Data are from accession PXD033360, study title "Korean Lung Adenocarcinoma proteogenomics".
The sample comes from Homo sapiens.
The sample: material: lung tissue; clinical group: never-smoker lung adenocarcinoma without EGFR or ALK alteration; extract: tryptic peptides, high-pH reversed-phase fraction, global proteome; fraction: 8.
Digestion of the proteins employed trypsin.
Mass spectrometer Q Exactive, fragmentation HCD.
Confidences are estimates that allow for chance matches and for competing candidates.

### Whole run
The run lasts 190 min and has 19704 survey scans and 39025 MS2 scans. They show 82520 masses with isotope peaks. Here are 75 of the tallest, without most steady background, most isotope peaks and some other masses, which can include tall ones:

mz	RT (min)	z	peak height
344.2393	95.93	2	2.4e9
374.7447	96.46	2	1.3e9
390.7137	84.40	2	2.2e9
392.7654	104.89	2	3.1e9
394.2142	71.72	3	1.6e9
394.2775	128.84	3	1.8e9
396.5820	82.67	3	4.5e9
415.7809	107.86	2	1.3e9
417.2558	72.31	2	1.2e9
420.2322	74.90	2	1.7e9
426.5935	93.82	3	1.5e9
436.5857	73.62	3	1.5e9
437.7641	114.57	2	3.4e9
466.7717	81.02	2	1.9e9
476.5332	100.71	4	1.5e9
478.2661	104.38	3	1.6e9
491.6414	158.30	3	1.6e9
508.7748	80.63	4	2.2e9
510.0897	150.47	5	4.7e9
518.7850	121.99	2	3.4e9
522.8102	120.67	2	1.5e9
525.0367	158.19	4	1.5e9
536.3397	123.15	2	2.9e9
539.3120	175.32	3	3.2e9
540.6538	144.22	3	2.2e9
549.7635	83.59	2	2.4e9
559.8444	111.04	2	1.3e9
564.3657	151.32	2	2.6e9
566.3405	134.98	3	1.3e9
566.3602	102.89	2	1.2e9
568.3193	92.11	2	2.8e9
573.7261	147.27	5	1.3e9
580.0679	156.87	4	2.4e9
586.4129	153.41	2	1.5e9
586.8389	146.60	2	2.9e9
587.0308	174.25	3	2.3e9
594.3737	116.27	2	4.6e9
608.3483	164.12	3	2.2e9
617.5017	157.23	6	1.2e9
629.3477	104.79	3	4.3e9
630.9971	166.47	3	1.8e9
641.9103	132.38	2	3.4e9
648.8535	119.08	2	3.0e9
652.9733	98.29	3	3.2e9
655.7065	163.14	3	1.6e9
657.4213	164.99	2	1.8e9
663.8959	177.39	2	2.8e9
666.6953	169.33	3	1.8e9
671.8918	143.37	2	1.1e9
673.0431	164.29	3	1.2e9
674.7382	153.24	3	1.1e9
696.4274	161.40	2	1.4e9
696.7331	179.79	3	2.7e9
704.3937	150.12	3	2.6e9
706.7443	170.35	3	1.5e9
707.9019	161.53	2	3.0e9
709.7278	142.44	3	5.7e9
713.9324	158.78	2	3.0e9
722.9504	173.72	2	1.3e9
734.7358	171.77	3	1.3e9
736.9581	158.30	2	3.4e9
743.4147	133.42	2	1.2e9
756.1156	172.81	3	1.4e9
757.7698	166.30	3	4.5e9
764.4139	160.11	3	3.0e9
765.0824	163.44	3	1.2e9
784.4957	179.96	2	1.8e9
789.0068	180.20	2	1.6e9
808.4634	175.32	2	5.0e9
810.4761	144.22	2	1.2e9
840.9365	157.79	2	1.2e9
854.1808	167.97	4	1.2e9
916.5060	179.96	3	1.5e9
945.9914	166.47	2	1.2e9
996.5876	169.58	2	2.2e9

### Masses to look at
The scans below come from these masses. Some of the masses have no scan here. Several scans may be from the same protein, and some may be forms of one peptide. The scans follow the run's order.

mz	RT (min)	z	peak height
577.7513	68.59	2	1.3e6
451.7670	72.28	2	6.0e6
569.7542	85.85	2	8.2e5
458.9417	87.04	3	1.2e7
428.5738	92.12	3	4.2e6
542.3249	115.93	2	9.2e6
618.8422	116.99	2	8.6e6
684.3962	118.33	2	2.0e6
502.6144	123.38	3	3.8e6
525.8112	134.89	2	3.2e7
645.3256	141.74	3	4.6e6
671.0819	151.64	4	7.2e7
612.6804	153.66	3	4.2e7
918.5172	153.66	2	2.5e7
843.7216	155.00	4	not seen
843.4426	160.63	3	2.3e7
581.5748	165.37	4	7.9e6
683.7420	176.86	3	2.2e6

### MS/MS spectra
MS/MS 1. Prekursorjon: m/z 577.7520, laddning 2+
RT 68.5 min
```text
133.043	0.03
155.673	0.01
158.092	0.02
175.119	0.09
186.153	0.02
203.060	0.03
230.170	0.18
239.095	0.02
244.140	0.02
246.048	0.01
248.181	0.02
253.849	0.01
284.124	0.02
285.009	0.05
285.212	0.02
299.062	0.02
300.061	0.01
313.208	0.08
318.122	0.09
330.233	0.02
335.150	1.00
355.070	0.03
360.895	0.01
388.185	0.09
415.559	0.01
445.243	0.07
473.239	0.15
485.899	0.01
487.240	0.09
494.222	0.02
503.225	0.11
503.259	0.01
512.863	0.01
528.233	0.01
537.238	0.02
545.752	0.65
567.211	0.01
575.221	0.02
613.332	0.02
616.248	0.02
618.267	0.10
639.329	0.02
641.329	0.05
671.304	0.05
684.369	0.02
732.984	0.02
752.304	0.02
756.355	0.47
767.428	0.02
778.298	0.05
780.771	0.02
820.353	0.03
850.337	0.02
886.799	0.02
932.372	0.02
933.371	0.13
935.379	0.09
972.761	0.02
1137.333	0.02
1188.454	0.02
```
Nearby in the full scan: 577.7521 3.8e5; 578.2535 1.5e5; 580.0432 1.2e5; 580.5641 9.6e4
Peptide: (+229.16)-M(+15.99)C(+57.02)PADC(+57.02)R (0.95)
Source protein: Tenascin-X (TNXB, P22105)
Fragment ions: 175.12 (y1), 335.15 (y2), 618.27 (y5), 778.30 (y6), 537.24 (b2), 820.35 (b5), 158.09 (y1-NH3), 318.12 (y2-NH3), 473.24 (b2-CH4SO), 641.33 (b4-CH4SO), 756.36 (b5-CH4SO), 545.75 (parent-CH4SO(2+)), 284.12 (internal PAD), 133.04 (imm(C(cam))), 230.17 (intact tag)

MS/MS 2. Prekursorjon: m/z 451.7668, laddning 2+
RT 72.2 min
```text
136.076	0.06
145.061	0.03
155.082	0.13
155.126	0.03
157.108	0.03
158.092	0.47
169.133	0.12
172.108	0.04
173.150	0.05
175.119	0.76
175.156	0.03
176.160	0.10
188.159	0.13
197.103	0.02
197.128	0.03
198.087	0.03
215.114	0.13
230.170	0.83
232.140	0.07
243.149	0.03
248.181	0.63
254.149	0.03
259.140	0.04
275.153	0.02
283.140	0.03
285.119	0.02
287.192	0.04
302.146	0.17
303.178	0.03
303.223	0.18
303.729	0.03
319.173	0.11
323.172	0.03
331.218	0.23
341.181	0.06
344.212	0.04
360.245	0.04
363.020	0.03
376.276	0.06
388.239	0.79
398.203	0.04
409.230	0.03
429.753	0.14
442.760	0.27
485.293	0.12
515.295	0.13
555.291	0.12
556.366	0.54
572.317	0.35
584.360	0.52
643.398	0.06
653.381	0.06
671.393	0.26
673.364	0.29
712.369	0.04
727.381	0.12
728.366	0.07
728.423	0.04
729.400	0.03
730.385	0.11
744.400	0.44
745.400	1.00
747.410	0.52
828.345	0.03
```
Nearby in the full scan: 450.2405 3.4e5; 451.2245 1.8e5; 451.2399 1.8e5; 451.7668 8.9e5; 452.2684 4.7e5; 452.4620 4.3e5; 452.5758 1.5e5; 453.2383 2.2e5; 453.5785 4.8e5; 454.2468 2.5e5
Peptide: (+229.16)-TGPVSGR (0.99)
Source protein: Probable E3 ubiquitin-protein ligase DTX2 (DTX2, Q86UW9)
Fragment ions: 175.12 (y1), 232.14 (y2), 319.17 (y3), 515.30 (y5), 572.32 (y6), 331.22 (b1), 388.24 (b2), 485.29 (b3), 584.36 (b4), 671.39 (b5), 157.11 (y1-H2O), 158.09 (y1-NH3), 215.11 (y2-NH3), 302.15 (y3-NH3), 555.29 (y6-NH3), 653.38 (b5-H2O), 303.22 (a1), 360.25 (a2), 556.37 (a4), 643.40 (a5), 442.76 (parent-H2O(2+)), 145.06 (internal SG), 155.08 (internal GP), 169.13 (internal PV-CO), 197.13 (internal PV), 254.15 (internal GPV), 341.18 (internal GPVS), 230.17 (intact tag)

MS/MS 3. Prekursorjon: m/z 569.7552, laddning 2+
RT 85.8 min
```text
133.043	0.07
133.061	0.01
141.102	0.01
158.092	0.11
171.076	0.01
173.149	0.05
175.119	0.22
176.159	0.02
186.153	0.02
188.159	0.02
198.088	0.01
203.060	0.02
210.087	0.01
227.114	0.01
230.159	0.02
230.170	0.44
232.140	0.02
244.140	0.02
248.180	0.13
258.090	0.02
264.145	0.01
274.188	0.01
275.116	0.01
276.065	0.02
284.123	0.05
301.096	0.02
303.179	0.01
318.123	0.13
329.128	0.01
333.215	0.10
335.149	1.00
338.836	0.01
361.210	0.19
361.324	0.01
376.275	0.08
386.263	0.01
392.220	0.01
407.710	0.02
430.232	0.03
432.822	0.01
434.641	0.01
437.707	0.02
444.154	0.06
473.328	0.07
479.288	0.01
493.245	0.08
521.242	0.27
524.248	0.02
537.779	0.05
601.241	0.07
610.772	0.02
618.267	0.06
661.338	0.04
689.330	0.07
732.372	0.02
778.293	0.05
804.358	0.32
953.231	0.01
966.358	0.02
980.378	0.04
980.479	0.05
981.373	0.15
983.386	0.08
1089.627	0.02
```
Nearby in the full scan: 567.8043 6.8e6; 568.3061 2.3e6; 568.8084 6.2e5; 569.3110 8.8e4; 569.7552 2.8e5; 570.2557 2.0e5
Against scan 1, this peptide measures about 15.99 Da lighter. Recurring here: that scan's y1, y2, y5 and y6. Shifted by that mass: scan 1's b2 to 521.24, b5 to 804.36.
Peptide: (+229.16)-MC(+57.02)PADC(+57.02)R (0.98)
Source protein: Tenascin-X (TNXB, P22105)
Fragment ions: 175.12 (y1), 335.15 (y2), 618.27 (y5), 778.29 (y6), 361.21 (b1), 521.24 (b2), 689.33 (b4), 804.36 (b5), 158.09 (y1-NH3), 318.12 (y2-NH3), 601.24 (y5-NH3), 333.22 (a1), 493.25 (a2), 661.34 (a4), 258.09 (internal C(+57.02)P), 276.07 (internal DC(+57.02)), 284.12 (internal PAD), 329.13 (internal C(+57.02)PA), 444.15 (internal C(+57.02)PAD), 133.04 (imm(C(cam))), 230.17 (intact tag)

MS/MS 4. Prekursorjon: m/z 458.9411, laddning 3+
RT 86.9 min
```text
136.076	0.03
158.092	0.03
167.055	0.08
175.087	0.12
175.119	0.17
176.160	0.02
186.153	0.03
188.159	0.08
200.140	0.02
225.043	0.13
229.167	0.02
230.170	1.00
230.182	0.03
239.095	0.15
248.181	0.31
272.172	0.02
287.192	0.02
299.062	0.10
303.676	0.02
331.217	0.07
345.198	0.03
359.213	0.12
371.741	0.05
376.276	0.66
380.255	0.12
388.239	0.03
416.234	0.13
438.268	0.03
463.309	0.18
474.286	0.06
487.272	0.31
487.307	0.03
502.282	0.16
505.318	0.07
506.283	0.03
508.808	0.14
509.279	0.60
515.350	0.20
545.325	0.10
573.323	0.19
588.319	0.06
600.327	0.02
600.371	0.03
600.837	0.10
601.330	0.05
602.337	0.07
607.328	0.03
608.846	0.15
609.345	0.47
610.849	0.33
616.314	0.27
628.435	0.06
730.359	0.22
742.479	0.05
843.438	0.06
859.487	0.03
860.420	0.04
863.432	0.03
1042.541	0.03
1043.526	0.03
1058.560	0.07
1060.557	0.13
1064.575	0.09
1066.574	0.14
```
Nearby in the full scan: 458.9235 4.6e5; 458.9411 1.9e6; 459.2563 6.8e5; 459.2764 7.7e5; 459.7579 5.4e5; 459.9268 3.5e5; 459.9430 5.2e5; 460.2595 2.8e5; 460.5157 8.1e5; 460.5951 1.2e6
Peptide: (+229.16)-EGAENLRK(+229.16) (0.99)
Source protein: Serine/threonine-protein kinase N2 (PKN2, Q16513)
Fragment ions: 376.28 (y1), 380.26 (y4(2+)), 508.81 (y7(2+)), 359.21 (b1), 416.23 (b2), 487.27 (b3), 616.31 (b4), 730.36 (b5), 843.44 (b6), 515.35 (y2-NH3), 628.44 (y3-NH3), 742.48 (y4-NH3), 371.74 (y4-NH3(2+)), 331.22 (a1), 388.24 (a2), 588.32 (a4), 230.17 (intact tag)

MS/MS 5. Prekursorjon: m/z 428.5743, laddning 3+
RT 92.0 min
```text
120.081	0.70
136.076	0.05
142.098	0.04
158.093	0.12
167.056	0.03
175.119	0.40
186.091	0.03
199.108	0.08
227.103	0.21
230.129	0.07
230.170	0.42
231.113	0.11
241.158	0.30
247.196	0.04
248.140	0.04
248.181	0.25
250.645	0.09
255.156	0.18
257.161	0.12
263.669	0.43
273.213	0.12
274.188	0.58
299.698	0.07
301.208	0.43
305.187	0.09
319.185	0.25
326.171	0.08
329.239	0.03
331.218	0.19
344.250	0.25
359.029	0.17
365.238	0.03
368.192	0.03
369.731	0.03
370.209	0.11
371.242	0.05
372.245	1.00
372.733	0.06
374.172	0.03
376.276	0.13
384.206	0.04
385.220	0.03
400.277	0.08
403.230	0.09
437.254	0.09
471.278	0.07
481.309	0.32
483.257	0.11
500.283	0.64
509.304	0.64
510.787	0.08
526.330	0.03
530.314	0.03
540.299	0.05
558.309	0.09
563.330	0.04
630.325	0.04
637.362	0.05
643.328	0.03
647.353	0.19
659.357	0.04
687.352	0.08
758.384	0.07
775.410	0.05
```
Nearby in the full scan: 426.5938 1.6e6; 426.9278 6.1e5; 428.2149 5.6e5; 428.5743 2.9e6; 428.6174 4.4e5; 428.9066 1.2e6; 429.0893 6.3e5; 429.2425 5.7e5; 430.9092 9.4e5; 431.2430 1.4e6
Peptide: (+229.16)-AAHQFPEVR (0.99)
Source protein: BOS complex subunit NCLN (NCLN, Q969V3)
Fragment ions: 175.12 (y1), 274.19 (y2), 403.23 (y3), 500.28 (y4), 250.65 (y4(2+)), 647.35 (y5), 775.41 (y6), 301.21 (b1), 372.25 (b2), 509.30 (b3), 255.16 (b3(2+)), 637.36 (b4), 319.19 (b4(2+)), 158.09 (y1-NH3), 257.16 (y2-NH3), 385.22 (y3-H2O), 483.26 (y4-NH3), 630.33 (y5-NH3), 758.38 (y6-NH3), 384.21 (b5-NH3(2+)), 273.21 (a1), 344.25 (a2), 481.31 (a3), 199.11 (internal PE-CO), 227.10 (internal PE), 326.17 (internal PEV), 374.17 (internal FPE), 120.08 (imm(F)), 230.17 (intact tag)

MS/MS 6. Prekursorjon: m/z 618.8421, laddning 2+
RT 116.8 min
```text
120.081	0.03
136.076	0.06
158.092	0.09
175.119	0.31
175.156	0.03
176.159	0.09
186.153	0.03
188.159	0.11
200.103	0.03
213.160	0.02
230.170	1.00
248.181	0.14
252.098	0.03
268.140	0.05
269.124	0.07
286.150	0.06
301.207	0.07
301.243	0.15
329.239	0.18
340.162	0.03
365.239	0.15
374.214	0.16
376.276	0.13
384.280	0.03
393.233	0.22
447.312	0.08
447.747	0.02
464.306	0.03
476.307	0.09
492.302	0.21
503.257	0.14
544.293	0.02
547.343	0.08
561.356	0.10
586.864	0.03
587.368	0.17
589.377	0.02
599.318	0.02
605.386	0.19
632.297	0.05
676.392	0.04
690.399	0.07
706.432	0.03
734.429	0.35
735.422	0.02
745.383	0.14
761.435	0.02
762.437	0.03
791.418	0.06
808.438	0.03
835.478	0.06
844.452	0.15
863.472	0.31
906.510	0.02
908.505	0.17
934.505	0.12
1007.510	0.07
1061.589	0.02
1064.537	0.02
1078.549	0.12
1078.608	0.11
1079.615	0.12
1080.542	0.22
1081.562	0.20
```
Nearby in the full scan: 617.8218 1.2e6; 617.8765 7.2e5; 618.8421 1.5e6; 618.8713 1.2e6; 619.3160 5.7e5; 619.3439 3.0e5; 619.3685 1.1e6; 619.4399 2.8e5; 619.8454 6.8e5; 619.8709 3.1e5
Peptide: (+229.16)-YVLEEAQR (0.99)
Source protein: Oxysterol-binding protein-related protein 8 (OSBPL8, Q9BZF1)
Fragment ions: 175.12 (y1), 374.21 (y3), 503.26 (y4), 632.30 (y5), 745.38 (y6), 844.45 (y7), 393.23 (b1), 492.30 (b2), 605.39 (b3), 734.43 (b4), 863.47 (b5), 934.51 (b6), 158.09 (y1-NH3), 286.15 (y2-NH3), 365.24 (a1), 464.31 (a2), 706.43 (a4), 835.48 (a5), 906.51 (a6), 200.10 (internal AQ), 213.16 (internal VL), 136.08 (imm(Y)), 230.17 (intact tag)

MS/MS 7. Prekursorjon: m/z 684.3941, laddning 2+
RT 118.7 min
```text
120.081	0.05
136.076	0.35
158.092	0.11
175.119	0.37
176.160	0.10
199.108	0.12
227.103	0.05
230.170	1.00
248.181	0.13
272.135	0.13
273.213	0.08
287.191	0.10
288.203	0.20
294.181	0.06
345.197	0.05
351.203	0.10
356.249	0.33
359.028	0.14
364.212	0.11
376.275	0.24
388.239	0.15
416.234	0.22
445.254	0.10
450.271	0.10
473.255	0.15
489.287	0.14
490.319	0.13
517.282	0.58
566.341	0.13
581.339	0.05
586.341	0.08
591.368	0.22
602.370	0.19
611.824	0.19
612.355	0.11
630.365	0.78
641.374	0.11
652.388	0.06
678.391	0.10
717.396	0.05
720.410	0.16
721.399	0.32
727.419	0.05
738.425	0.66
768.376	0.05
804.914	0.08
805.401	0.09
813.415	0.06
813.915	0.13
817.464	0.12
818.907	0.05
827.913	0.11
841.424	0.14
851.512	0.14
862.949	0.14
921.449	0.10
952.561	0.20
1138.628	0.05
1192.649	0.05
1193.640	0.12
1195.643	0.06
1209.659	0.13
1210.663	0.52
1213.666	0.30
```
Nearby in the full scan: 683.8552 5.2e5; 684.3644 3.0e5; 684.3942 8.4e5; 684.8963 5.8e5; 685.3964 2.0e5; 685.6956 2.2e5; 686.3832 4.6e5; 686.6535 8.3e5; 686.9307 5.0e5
Peptide: (+229.16)-GETLPPVGVNR (0.99)
Source protein: Acyl-coenzyme A thioesterase 1 (ACOT1, Q86TX2) (or a close relative)
Fragment ions: 175.12 (y1), 445.25 (y4), 641.37 (y6), 738.43 (y7), 851.51 (y8), 952.56 (y9), 287.19 (b1), 416.23 (b2), 517.28 (b3), 630.37 (b4), 727.42 (b5), 158.09 (y1-NH3), 272.14 (y2-NH3), 721.40 (y7-NH3), 612.36 (b4-H2O), 388.24 (a2), 489.29 (a3), 602.37 (a4), 294.18 (internal PPV), 351.20 (internal PPVG), 450.27 (internal PPVGV), 230.17 (intact tag)

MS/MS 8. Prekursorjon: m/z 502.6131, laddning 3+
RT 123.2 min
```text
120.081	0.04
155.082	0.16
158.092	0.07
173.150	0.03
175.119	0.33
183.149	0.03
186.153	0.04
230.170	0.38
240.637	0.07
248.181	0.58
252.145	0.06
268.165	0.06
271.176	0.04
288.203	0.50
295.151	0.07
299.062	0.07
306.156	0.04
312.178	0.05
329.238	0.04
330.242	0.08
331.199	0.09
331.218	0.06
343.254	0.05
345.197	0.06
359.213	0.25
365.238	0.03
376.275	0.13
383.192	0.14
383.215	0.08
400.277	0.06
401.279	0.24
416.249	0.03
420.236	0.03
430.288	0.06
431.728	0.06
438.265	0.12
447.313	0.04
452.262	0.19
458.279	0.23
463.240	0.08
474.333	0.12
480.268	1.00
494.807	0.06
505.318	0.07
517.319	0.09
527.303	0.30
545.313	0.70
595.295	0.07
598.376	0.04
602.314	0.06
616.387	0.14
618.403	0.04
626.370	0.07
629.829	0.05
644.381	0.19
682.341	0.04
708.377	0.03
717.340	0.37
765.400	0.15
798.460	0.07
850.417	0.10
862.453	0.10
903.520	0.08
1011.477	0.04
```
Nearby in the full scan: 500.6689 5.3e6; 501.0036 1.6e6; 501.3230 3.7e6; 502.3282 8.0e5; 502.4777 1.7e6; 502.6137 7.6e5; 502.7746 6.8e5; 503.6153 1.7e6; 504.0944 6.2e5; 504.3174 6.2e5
Peptide: (+229.16)-EVSVPGLDPAHR (0.99)
Source protein: Tenascin-X (TNXB, P22105)
Fragment ions: 175.12 (y1), 312.18 (y2), 383.22 (y3), 480.27 (y4), 240.64 (y4(2+)), 595.30 (y5), 708.38 (y6), 765.40 (y7), 862.45 (y8), 431.73 (y8(2+)), 359.21 (b1), 458.28 (b2), 545.31 (b3), 644.38 (b4), 798.46 (b6), 158.09 (y1-NH3), 295.15 (y2-NH3), 463.24 (y4-NH3), 527.30 (b3-H2O), 626.37 (b4-H2O), 331.22 (a1), 430.29 (a2), 517.32 (a3), 616.39 (a4), 155.08 (internal PG), 268.17 (internal PGL), 306.16 (internal PAH), 383.19 (internal PGLD), 230.17 (intact tag)

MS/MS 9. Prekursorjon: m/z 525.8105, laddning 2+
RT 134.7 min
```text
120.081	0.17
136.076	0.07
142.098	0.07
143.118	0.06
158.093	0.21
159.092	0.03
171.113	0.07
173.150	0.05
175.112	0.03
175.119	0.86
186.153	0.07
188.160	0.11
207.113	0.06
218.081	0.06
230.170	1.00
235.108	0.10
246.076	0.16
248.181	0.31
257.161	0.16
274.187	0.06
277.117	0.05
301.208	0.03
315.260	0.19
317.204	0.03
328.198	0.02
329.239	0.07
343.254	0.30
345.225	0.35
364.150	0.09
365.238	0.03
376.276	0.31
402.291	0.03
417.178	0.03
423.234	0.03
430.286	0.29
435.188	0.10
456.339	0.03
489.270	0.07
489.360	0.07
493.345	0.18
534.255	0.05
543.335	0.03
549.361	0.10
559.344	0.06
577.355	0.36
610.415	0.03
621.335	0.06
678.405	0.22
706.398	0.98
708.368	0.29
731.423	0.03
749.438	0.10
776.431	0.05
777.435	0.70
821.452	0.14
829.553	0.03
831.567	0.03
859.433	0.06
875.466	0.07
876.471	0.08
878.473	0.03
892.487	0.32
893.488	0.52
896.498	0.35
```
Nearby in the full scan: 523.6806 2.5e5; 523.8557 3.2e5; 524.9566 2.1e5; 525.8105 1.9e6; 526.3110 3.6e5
Peptide: (+229.16)-LSFEAVR (0.99)
Source protein: Stromal interaction molecule 1 (STIM1, Q13586)
Fragment ions: 175.12 (y1), 274.19 (y2), 345.23 (y3), 621.34 (y5), 708.37 (y6), 343.25 (b1), 430.29 (b2), 577.36 (b3), 706.40 (b4), 777.44 (b5), 158.09 (y1-NH3), 257.16 (y2-NH3), 328.20 (y3-NH3), 559.34 (b3-H2O), 315.26 (a1), 402.29 (a2), 549.36 (a3), 678.41 (a4), 749.44 (a5), 143.12 (internal AV-CO), 171.11 (internal AV), 207.11 (internal SF-CO), 235.11 (internal SF), 277.12 (internal FE), 364.15 (internal SFE), 435.19 (internal SFEA), 120.08 (imm(F)), 230.17 (intact tag)

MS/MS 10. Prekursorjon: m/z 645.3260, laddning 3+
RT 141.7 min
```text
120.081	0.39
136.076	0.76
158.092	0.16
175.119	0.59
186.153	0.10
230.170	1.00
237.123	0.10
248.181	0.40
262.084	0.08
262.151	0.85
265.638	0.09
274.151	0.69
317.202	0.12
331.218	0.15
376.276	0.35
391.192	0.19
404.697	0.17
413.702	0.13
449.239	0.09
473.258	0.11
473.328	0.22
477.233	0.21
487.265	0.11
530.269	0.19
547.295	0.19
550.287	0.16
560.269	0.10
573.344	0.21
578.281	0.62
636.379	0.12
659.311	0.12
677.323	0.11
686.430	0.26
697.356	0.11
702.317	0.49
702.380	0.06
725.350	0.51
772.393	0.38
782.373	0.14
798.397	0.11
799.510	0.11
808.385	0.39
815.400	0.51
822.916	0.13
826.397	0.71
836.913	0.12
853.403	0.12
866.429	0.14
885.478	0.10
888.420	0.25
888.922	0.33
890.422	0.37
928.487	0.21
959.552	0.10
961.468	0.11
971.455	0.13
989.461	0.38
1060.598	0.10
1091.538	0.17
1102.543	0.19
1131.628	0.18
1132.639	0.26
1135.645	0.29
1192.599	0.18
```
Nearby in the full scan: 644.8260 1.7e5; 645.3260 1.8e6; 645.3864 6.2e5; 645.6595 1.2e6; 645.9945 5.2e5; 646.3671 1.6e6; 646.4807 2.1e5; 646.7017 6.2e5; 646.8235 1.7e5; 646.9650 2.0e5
Peptide: (+229.16)-SC(+57.02)TFTYLLGDRESR (0.99)
Source protein: Persulfide dioxygenase ETHE1, mitochondrial (ETHE1, O95571)
Fragment ions: 175.12 (y1), 262.15 (y2), 391.19 (y3), 547.30 (y4), 274.15 (y4(2+)), 473.26 (y8(2+)), 317.20 (b1), 477.23 (b2), 578.28 (b3), 725.35 (b4), 826.40 (b5), 989.46 (b6), 1102.54 (b7), 772.39 (b11(2+)), 836.91 (b12(2+)), 158.09 (y1-NH3), 530.27 (y4-NH3), 265.64 (y4-NH3(2+)), 702.32 (y6-NH3), 815.40 (y7-NH3), 928.49 (y8-NH3), 1091.54 (y9-NH3), 1192.60 (y10-NH3), 560.27 (b3-H2O), 808.39 (b5-H2O), 971.46 (b6-H2O), 449.24 (a2), 550.29 (a3), 697.36 (a4), 798.40 (a5), 961.47 (a6), 262.08 (internal C(+57.02)T), 120.08 (imm(F)), 136.08 (imm(Y)), 230.17 (intact tag)

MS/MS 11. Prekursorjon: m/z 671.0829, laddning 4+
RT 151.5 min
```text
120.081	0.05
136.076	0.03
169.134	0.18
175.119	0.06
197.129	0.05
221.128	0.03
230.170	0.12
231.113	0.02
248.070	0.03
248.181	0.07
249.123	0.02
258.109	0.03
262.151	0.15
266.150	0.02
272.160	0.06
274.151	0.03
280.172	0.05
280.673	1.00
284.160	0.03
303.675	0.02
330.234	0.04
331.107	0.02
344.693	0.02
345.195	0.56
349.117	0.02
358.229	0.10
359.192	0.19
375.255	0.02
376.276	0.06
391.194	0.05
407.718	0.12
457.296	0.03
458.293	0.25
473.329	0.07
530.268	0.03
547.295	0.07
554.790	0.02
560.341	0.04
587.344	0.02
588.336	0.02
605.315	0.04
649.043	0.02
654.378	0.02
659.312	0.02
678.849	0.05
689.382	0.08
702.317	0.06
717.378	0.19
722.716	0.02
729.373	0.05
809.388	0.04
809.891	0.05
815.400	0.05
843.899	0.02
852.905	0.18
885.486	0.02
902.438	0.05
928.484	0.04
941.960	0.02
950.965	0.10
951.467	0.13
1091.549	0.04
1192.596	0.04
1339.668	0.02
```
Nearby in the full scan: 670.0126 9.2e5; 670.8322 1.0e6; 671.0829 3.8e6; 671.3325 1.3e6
Relative to scan 10, the neutral mass is about 747.35 Da heavier. The peaks in common include that scan's y1, y2, y3, y4 and y4(2+).
Peptide: (+229.16)-QM(+15.99)FEPVSC(+57.02)TFTYLLGDRESR (0.90)
Source protein: Persulfide dioxygenase ETHE1, mitochondrial (ETHE1, O95571)
Fragment ions: 175.12 (y1), 262.15 (y2), 391.19 (y3), 547.30 (y4), 274.15 (y4(2+)), 554.79 (y9(2+)), 605.32 (y10(2+)), 678.85 (y11(2+)), 729.37 (y12(2+)), 809.39 (y13(2+)), 852.91 (y14(2+)), 902.44 (y15(2+)), 950.97 (y16(2+)), 358.23 (b1), 530.27 (y4-NH3), 702.32 (y6-NH3), 815.40 (y7-NH3), 928.48 (y8-NH3), 1091.55 (y9-NH3), 1192.60 (y10-NH3), 1339.67 (y11-NH3), 843.90 (y14-H2O(2+)), 941.96 (y16-H2O(2+)), 588.34 (b3-CH4SO), 717.38 (b4-CH4SO), 330.23 (a1), 266.15 (internal PVS-H2O), 284.16 (internal PVS), 331.11 (internal SC(+57.02)T-H2O), 349.12 (internal SC(+57.02)T), 120.08 (imm(F)), 136.08 (imm(Y)), 230.17 (intact tag), 809.89 (y13(2+)+i), 951.47 (y16(2+)+i)

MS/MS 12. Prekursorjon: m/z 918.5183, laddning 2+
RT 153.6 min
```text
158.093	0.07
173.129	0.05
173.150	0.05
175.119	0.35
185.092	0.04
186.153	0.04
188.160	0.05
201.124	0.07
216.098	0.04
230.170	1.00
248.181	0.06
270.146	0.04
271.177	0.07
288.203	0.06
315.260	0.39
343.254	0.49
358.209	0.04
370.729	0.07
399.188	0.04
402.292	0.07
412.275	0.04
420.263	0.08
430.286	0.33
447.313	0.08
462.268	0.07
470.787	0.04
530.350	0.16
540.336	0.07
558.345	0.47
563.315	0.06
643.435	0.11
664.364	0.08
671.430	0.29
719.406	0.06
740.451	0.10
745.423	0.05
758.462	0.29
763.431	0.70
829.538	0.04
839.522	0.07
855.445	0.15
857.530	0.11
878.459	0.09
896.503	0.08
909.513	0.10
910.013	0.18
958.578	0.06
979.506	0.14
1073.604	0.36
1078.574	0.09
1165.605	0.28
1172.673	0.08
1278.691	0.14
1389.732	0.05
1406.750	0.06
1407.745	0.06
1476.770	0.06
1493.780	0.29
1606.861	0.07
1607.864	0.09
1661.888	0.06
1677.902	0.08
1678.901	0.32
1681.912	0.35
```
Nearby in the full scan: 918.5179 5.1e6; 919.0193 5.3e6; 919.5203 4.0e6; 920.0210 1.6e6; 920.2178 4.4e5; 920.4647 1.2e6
Peptide: (+229.16)-LSQLSVTDVTTSSLR (0.99)
Source protein: Tenascin-X (TNXB, P22105) (or a close relative)
Fragment ions: 175.12 (y1), 288.20 (y2), 462.27 (y4), 563.32 (y5), 664.36 (y6), 763.43 (y7), 878.46 (y8), 979.51 (y9), 1078.57 (y10), 1165.61 (y11), 1278.69 (y12), 1406.75 (y13), 1493.78 (y14), 343.25 (b1), 430.29 (b2), 558.35 (b3), 671.43 (b4), 758.46 (b5), 857.53 (b6), 958.58 (b7), 1073.60 (b8), 1172.67 (b9), 158.09 (y1-NH3), 271.18 (y2-NH3), 358.21 (y3-NH3), 745.42 (y7-H2O), 1389.73 (y13-NH3), 412.28 (b2-H2O), 540.34 (b3-H2O), 740.45 (b5-H2O), 839.52 (b6-H2O), 315.26 (a1), 402.29 (a2), 530.35 (a3), 643.44 (a4), 829.54 (a6), 909.51 (parent-H2O(2+)), 910.01 (parent-NH3(2+)), 173.13 (internal LS-CO), 201.12 (internal LS), 216.10 (internal SQ), 230.17 (intact tag), 1407.75 (y13+i)

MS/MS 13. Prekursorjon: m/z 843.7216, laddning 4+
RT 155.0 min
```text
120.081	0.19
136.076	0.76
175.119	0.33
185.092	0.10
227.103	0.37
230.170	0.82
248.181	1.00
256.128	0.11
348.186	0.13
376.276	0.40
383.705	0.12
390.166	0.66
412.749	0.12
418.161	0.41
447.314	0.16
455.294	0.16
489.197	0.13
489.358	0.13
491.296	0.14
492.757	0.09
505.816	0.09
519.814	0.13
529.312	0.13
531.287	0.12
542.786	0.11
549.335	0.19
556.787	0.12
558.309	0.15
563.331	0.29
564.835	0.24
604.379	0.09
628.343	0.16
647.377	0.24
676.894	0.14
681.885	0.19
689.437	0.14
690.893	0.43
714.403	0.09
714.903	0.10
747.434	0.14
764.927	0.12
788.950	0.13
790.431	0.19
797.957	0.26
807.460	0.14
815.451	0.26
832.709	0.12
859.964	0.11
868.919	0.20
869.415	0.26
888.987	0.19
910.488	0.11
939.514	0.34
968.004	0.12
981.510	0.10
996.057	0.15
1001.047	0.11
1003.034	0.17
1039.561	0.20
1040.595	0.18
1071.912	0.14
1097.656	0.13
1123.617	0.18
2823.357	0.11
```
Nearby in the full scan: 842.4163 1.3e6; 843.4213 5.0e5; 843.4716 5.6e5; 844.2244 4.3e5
Peptide: (+229.16)-GLRGPNLTSPASITFTTGLEAPRDLEAK(+229.16) picked at isotope +1 (0.99)
Source protein: Tenascin-X (TNXB, P22105)
Fragment ions: 376.28 (y1), 447.31 (y2), 689.44 (y4), 529.31 (y7(2+)), 564.84 (y8(2+)), 714.40 (y11(2+)), 764.93 (y12(2+)), 815.45 (y13(2+)), 888.99 (y14(2+)), 939.51 (y15(2+)), 996.06 (y16(2+)), 1039.56 (y17(2+)), 1123.62 (y19(2+)), 412.75 (b6(2+)), 519.81 (b8(2+)), 563.33 (b9(2+)), 647.38 (b11(2+)), 690.89 (b12(2+)), 747.43 (b13(2+)), 797.96 (b14(2+)), 1001.05 (b18(2+)), 1040.60 (y7-NH3), 676.89 (y10-H2O(2+)), 807.46 (b6-NH3), 681.89 (b12-H2O(2+)), 788.95 (b14-H2O(2+)), 256.13 (internal SPA), 120.08 (imm(F)), 230.17 (intact tag), 714.90 (y11(2+)+i)

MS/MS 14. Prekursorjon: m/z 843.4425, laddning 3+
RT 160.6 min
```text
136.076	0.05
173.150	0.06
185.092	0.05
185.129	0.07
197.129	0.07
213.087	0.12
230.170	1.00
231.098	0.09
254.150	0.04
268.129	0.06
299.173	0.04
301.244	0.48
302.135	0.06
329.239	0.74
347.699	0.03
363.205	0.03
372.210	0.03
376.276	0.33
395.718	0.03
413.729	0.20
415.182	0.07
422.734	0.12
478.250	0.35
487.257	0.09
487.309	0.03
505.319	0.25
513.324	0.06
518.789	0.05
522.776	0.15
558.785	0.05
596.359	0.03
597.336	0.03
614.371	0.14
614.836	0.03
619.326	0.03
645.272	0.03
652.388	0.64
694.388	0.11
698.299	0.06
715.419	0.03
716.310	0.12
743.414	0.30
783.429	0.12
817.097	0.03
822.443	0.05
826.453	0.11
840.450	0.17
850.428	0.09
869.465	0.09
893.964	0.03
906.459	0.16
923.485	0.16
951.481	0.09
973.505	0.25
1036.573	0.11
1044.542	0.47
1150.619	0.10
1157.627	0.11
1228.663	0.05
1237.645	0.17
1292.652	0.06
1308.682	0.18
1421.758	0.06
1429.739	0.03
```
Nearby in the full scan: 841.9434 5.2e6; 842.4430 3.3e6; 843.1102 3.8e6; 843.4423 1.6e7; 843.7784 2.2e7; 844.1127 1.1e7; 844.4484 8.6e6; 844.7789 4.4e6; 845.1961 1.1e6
Peptide: not identified

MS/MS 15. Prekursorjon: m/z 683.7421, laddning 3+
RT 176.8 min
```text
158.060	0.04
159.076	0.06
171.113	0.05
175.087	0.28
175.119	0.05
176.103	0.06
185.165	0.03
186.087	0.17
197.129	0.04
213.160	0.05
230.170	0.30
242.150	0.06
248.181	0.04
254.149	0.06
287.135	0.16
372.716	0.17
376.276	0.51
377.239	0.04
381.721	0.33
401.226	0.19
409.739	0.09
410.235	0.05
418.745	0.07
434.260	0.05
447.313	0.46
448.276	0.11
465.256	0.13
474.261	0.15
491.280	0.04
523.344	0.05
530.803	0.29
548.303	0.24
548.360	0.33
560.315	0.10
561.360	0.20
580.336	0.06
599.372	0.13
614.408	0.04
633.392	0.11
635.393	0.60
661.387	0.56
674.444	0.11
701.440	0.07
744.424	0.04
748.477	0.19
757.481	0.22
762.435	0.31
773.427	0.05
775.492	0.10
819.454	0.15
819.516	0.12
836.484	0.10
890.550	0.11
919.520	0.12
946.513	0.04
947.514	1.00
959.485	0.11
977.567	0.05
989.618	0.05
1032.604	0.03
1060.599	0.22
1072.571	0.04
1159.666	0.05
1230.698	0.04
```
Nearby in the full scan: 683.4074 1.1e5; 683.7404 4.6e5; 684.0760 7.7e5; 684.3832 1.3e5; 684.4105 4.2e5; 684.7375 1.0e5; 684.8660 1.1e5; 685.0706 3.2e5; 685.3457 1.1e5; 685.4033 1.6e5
Peptide: (+229.16)-GFGGLTGQIVAALSTAK(+229.16) (0.99)
Source protein: Proteoglycan 4 (PRG4, Q92954)
Fragment ions: 376.28 (y1), 447.31 (y2), 548.36 (y3), 635.39 (y4), 748.48 (y5), 819.52 (y6), 890.55 (y7), 989.62 (y8), 434.26 (b2), 491.28 (b3), 548.30 (b4), 661.39 (b5), 762.44 (b6), 819.45 (b7), 947.51 (b8), 1060.60 (b9), 1159.67 (b10), 1230.70 (b11), 744.42 (b6-H2O), 633.39 (a5), 919.52 (a8), 1032.60 (a9), 159.08 (internal TG), 171.11 (internal GL), 185.17 (internal IV-CO), 186.09 (internal GQ), 213.16 (internal IV), 242.15 (internal QI), 287.14 (internal TGQ), 230.17 (intact tag)

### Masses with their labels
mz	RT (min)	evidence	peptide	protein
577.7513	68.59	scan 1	(+229.16)-M(+15.99)C(+57.02)PADC(+57.02)R	TNXB
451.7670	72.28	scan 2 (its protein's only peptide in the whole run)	(+229.16)-TGPVSGR	DTX2 (rests on one peptide)
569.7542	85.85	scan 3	(+229.16)-MC(+57.02)PADC(+57.02)R	TNXB
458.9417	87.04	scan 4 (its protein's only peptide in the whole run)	(+229.16)-EGAENLRK(+229.16)	PKN2 (rests on one peptide)
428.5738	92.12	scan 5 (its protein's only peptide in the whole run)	(+229.16)-AAHQFPEVR	NCLN (rests on one peptide)
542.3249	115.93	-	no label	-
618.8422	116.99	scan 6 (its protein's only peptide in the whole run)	(+229.16)-YVLEEAQR	OSBPL8 (rests on one peptide)
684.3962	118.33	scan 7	(+229.16)-GETLPPVGVNR	ACOT1 (or a close relative)
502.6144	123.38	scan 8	(+229.16)-EVSVPGLDPAHR	TNXB
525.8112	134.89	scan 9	(+229.16)-LSFEAVR	STIM1
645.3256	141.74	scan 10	(+229.16)-SC(+57.02)TFTYLLGDRESR	ETHE1
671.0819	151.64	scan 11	(+229.16)-QM(+15.99)FEPVSC(+57.02)TFTYLLGDRESR	ETHE1
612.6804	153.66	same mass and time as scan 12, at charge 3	(+229.16)-LSQLSVTDVTTSSLR	TNXB (or a close relative)
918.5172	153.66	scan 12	(+229.16)-LSQLSVTDVTTSSLR	TNXB (or a close relative)
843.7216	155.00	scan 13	(+229.16)-GLRGPNLTSPASITFTTGLEAPRDLEAK(+229.16) picked at isotope +1	TNXB
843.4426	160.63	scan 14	no label	-
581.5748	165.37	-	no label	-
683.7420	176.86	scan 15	(+229.16)-GFGGLTGQIVAALSTAK(+229.16)	PRG4

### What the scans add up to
- Scans 1, 3, 8, 12 and 13: 4 peptides of Tenascin-X (TNXB, P22105). These scans cover residues 651-657, 1828-1839, 3658-3672 and 3915-3942 of its 4244 residues. 1 of the peptides could also come from a close relative.
- Scans 10 and 11: 2 peptides of Persulfide dioxygenase ETHE1, mitochondrial (ETHE1, O95571). These scans cover residues 27-46 of its 254 residues.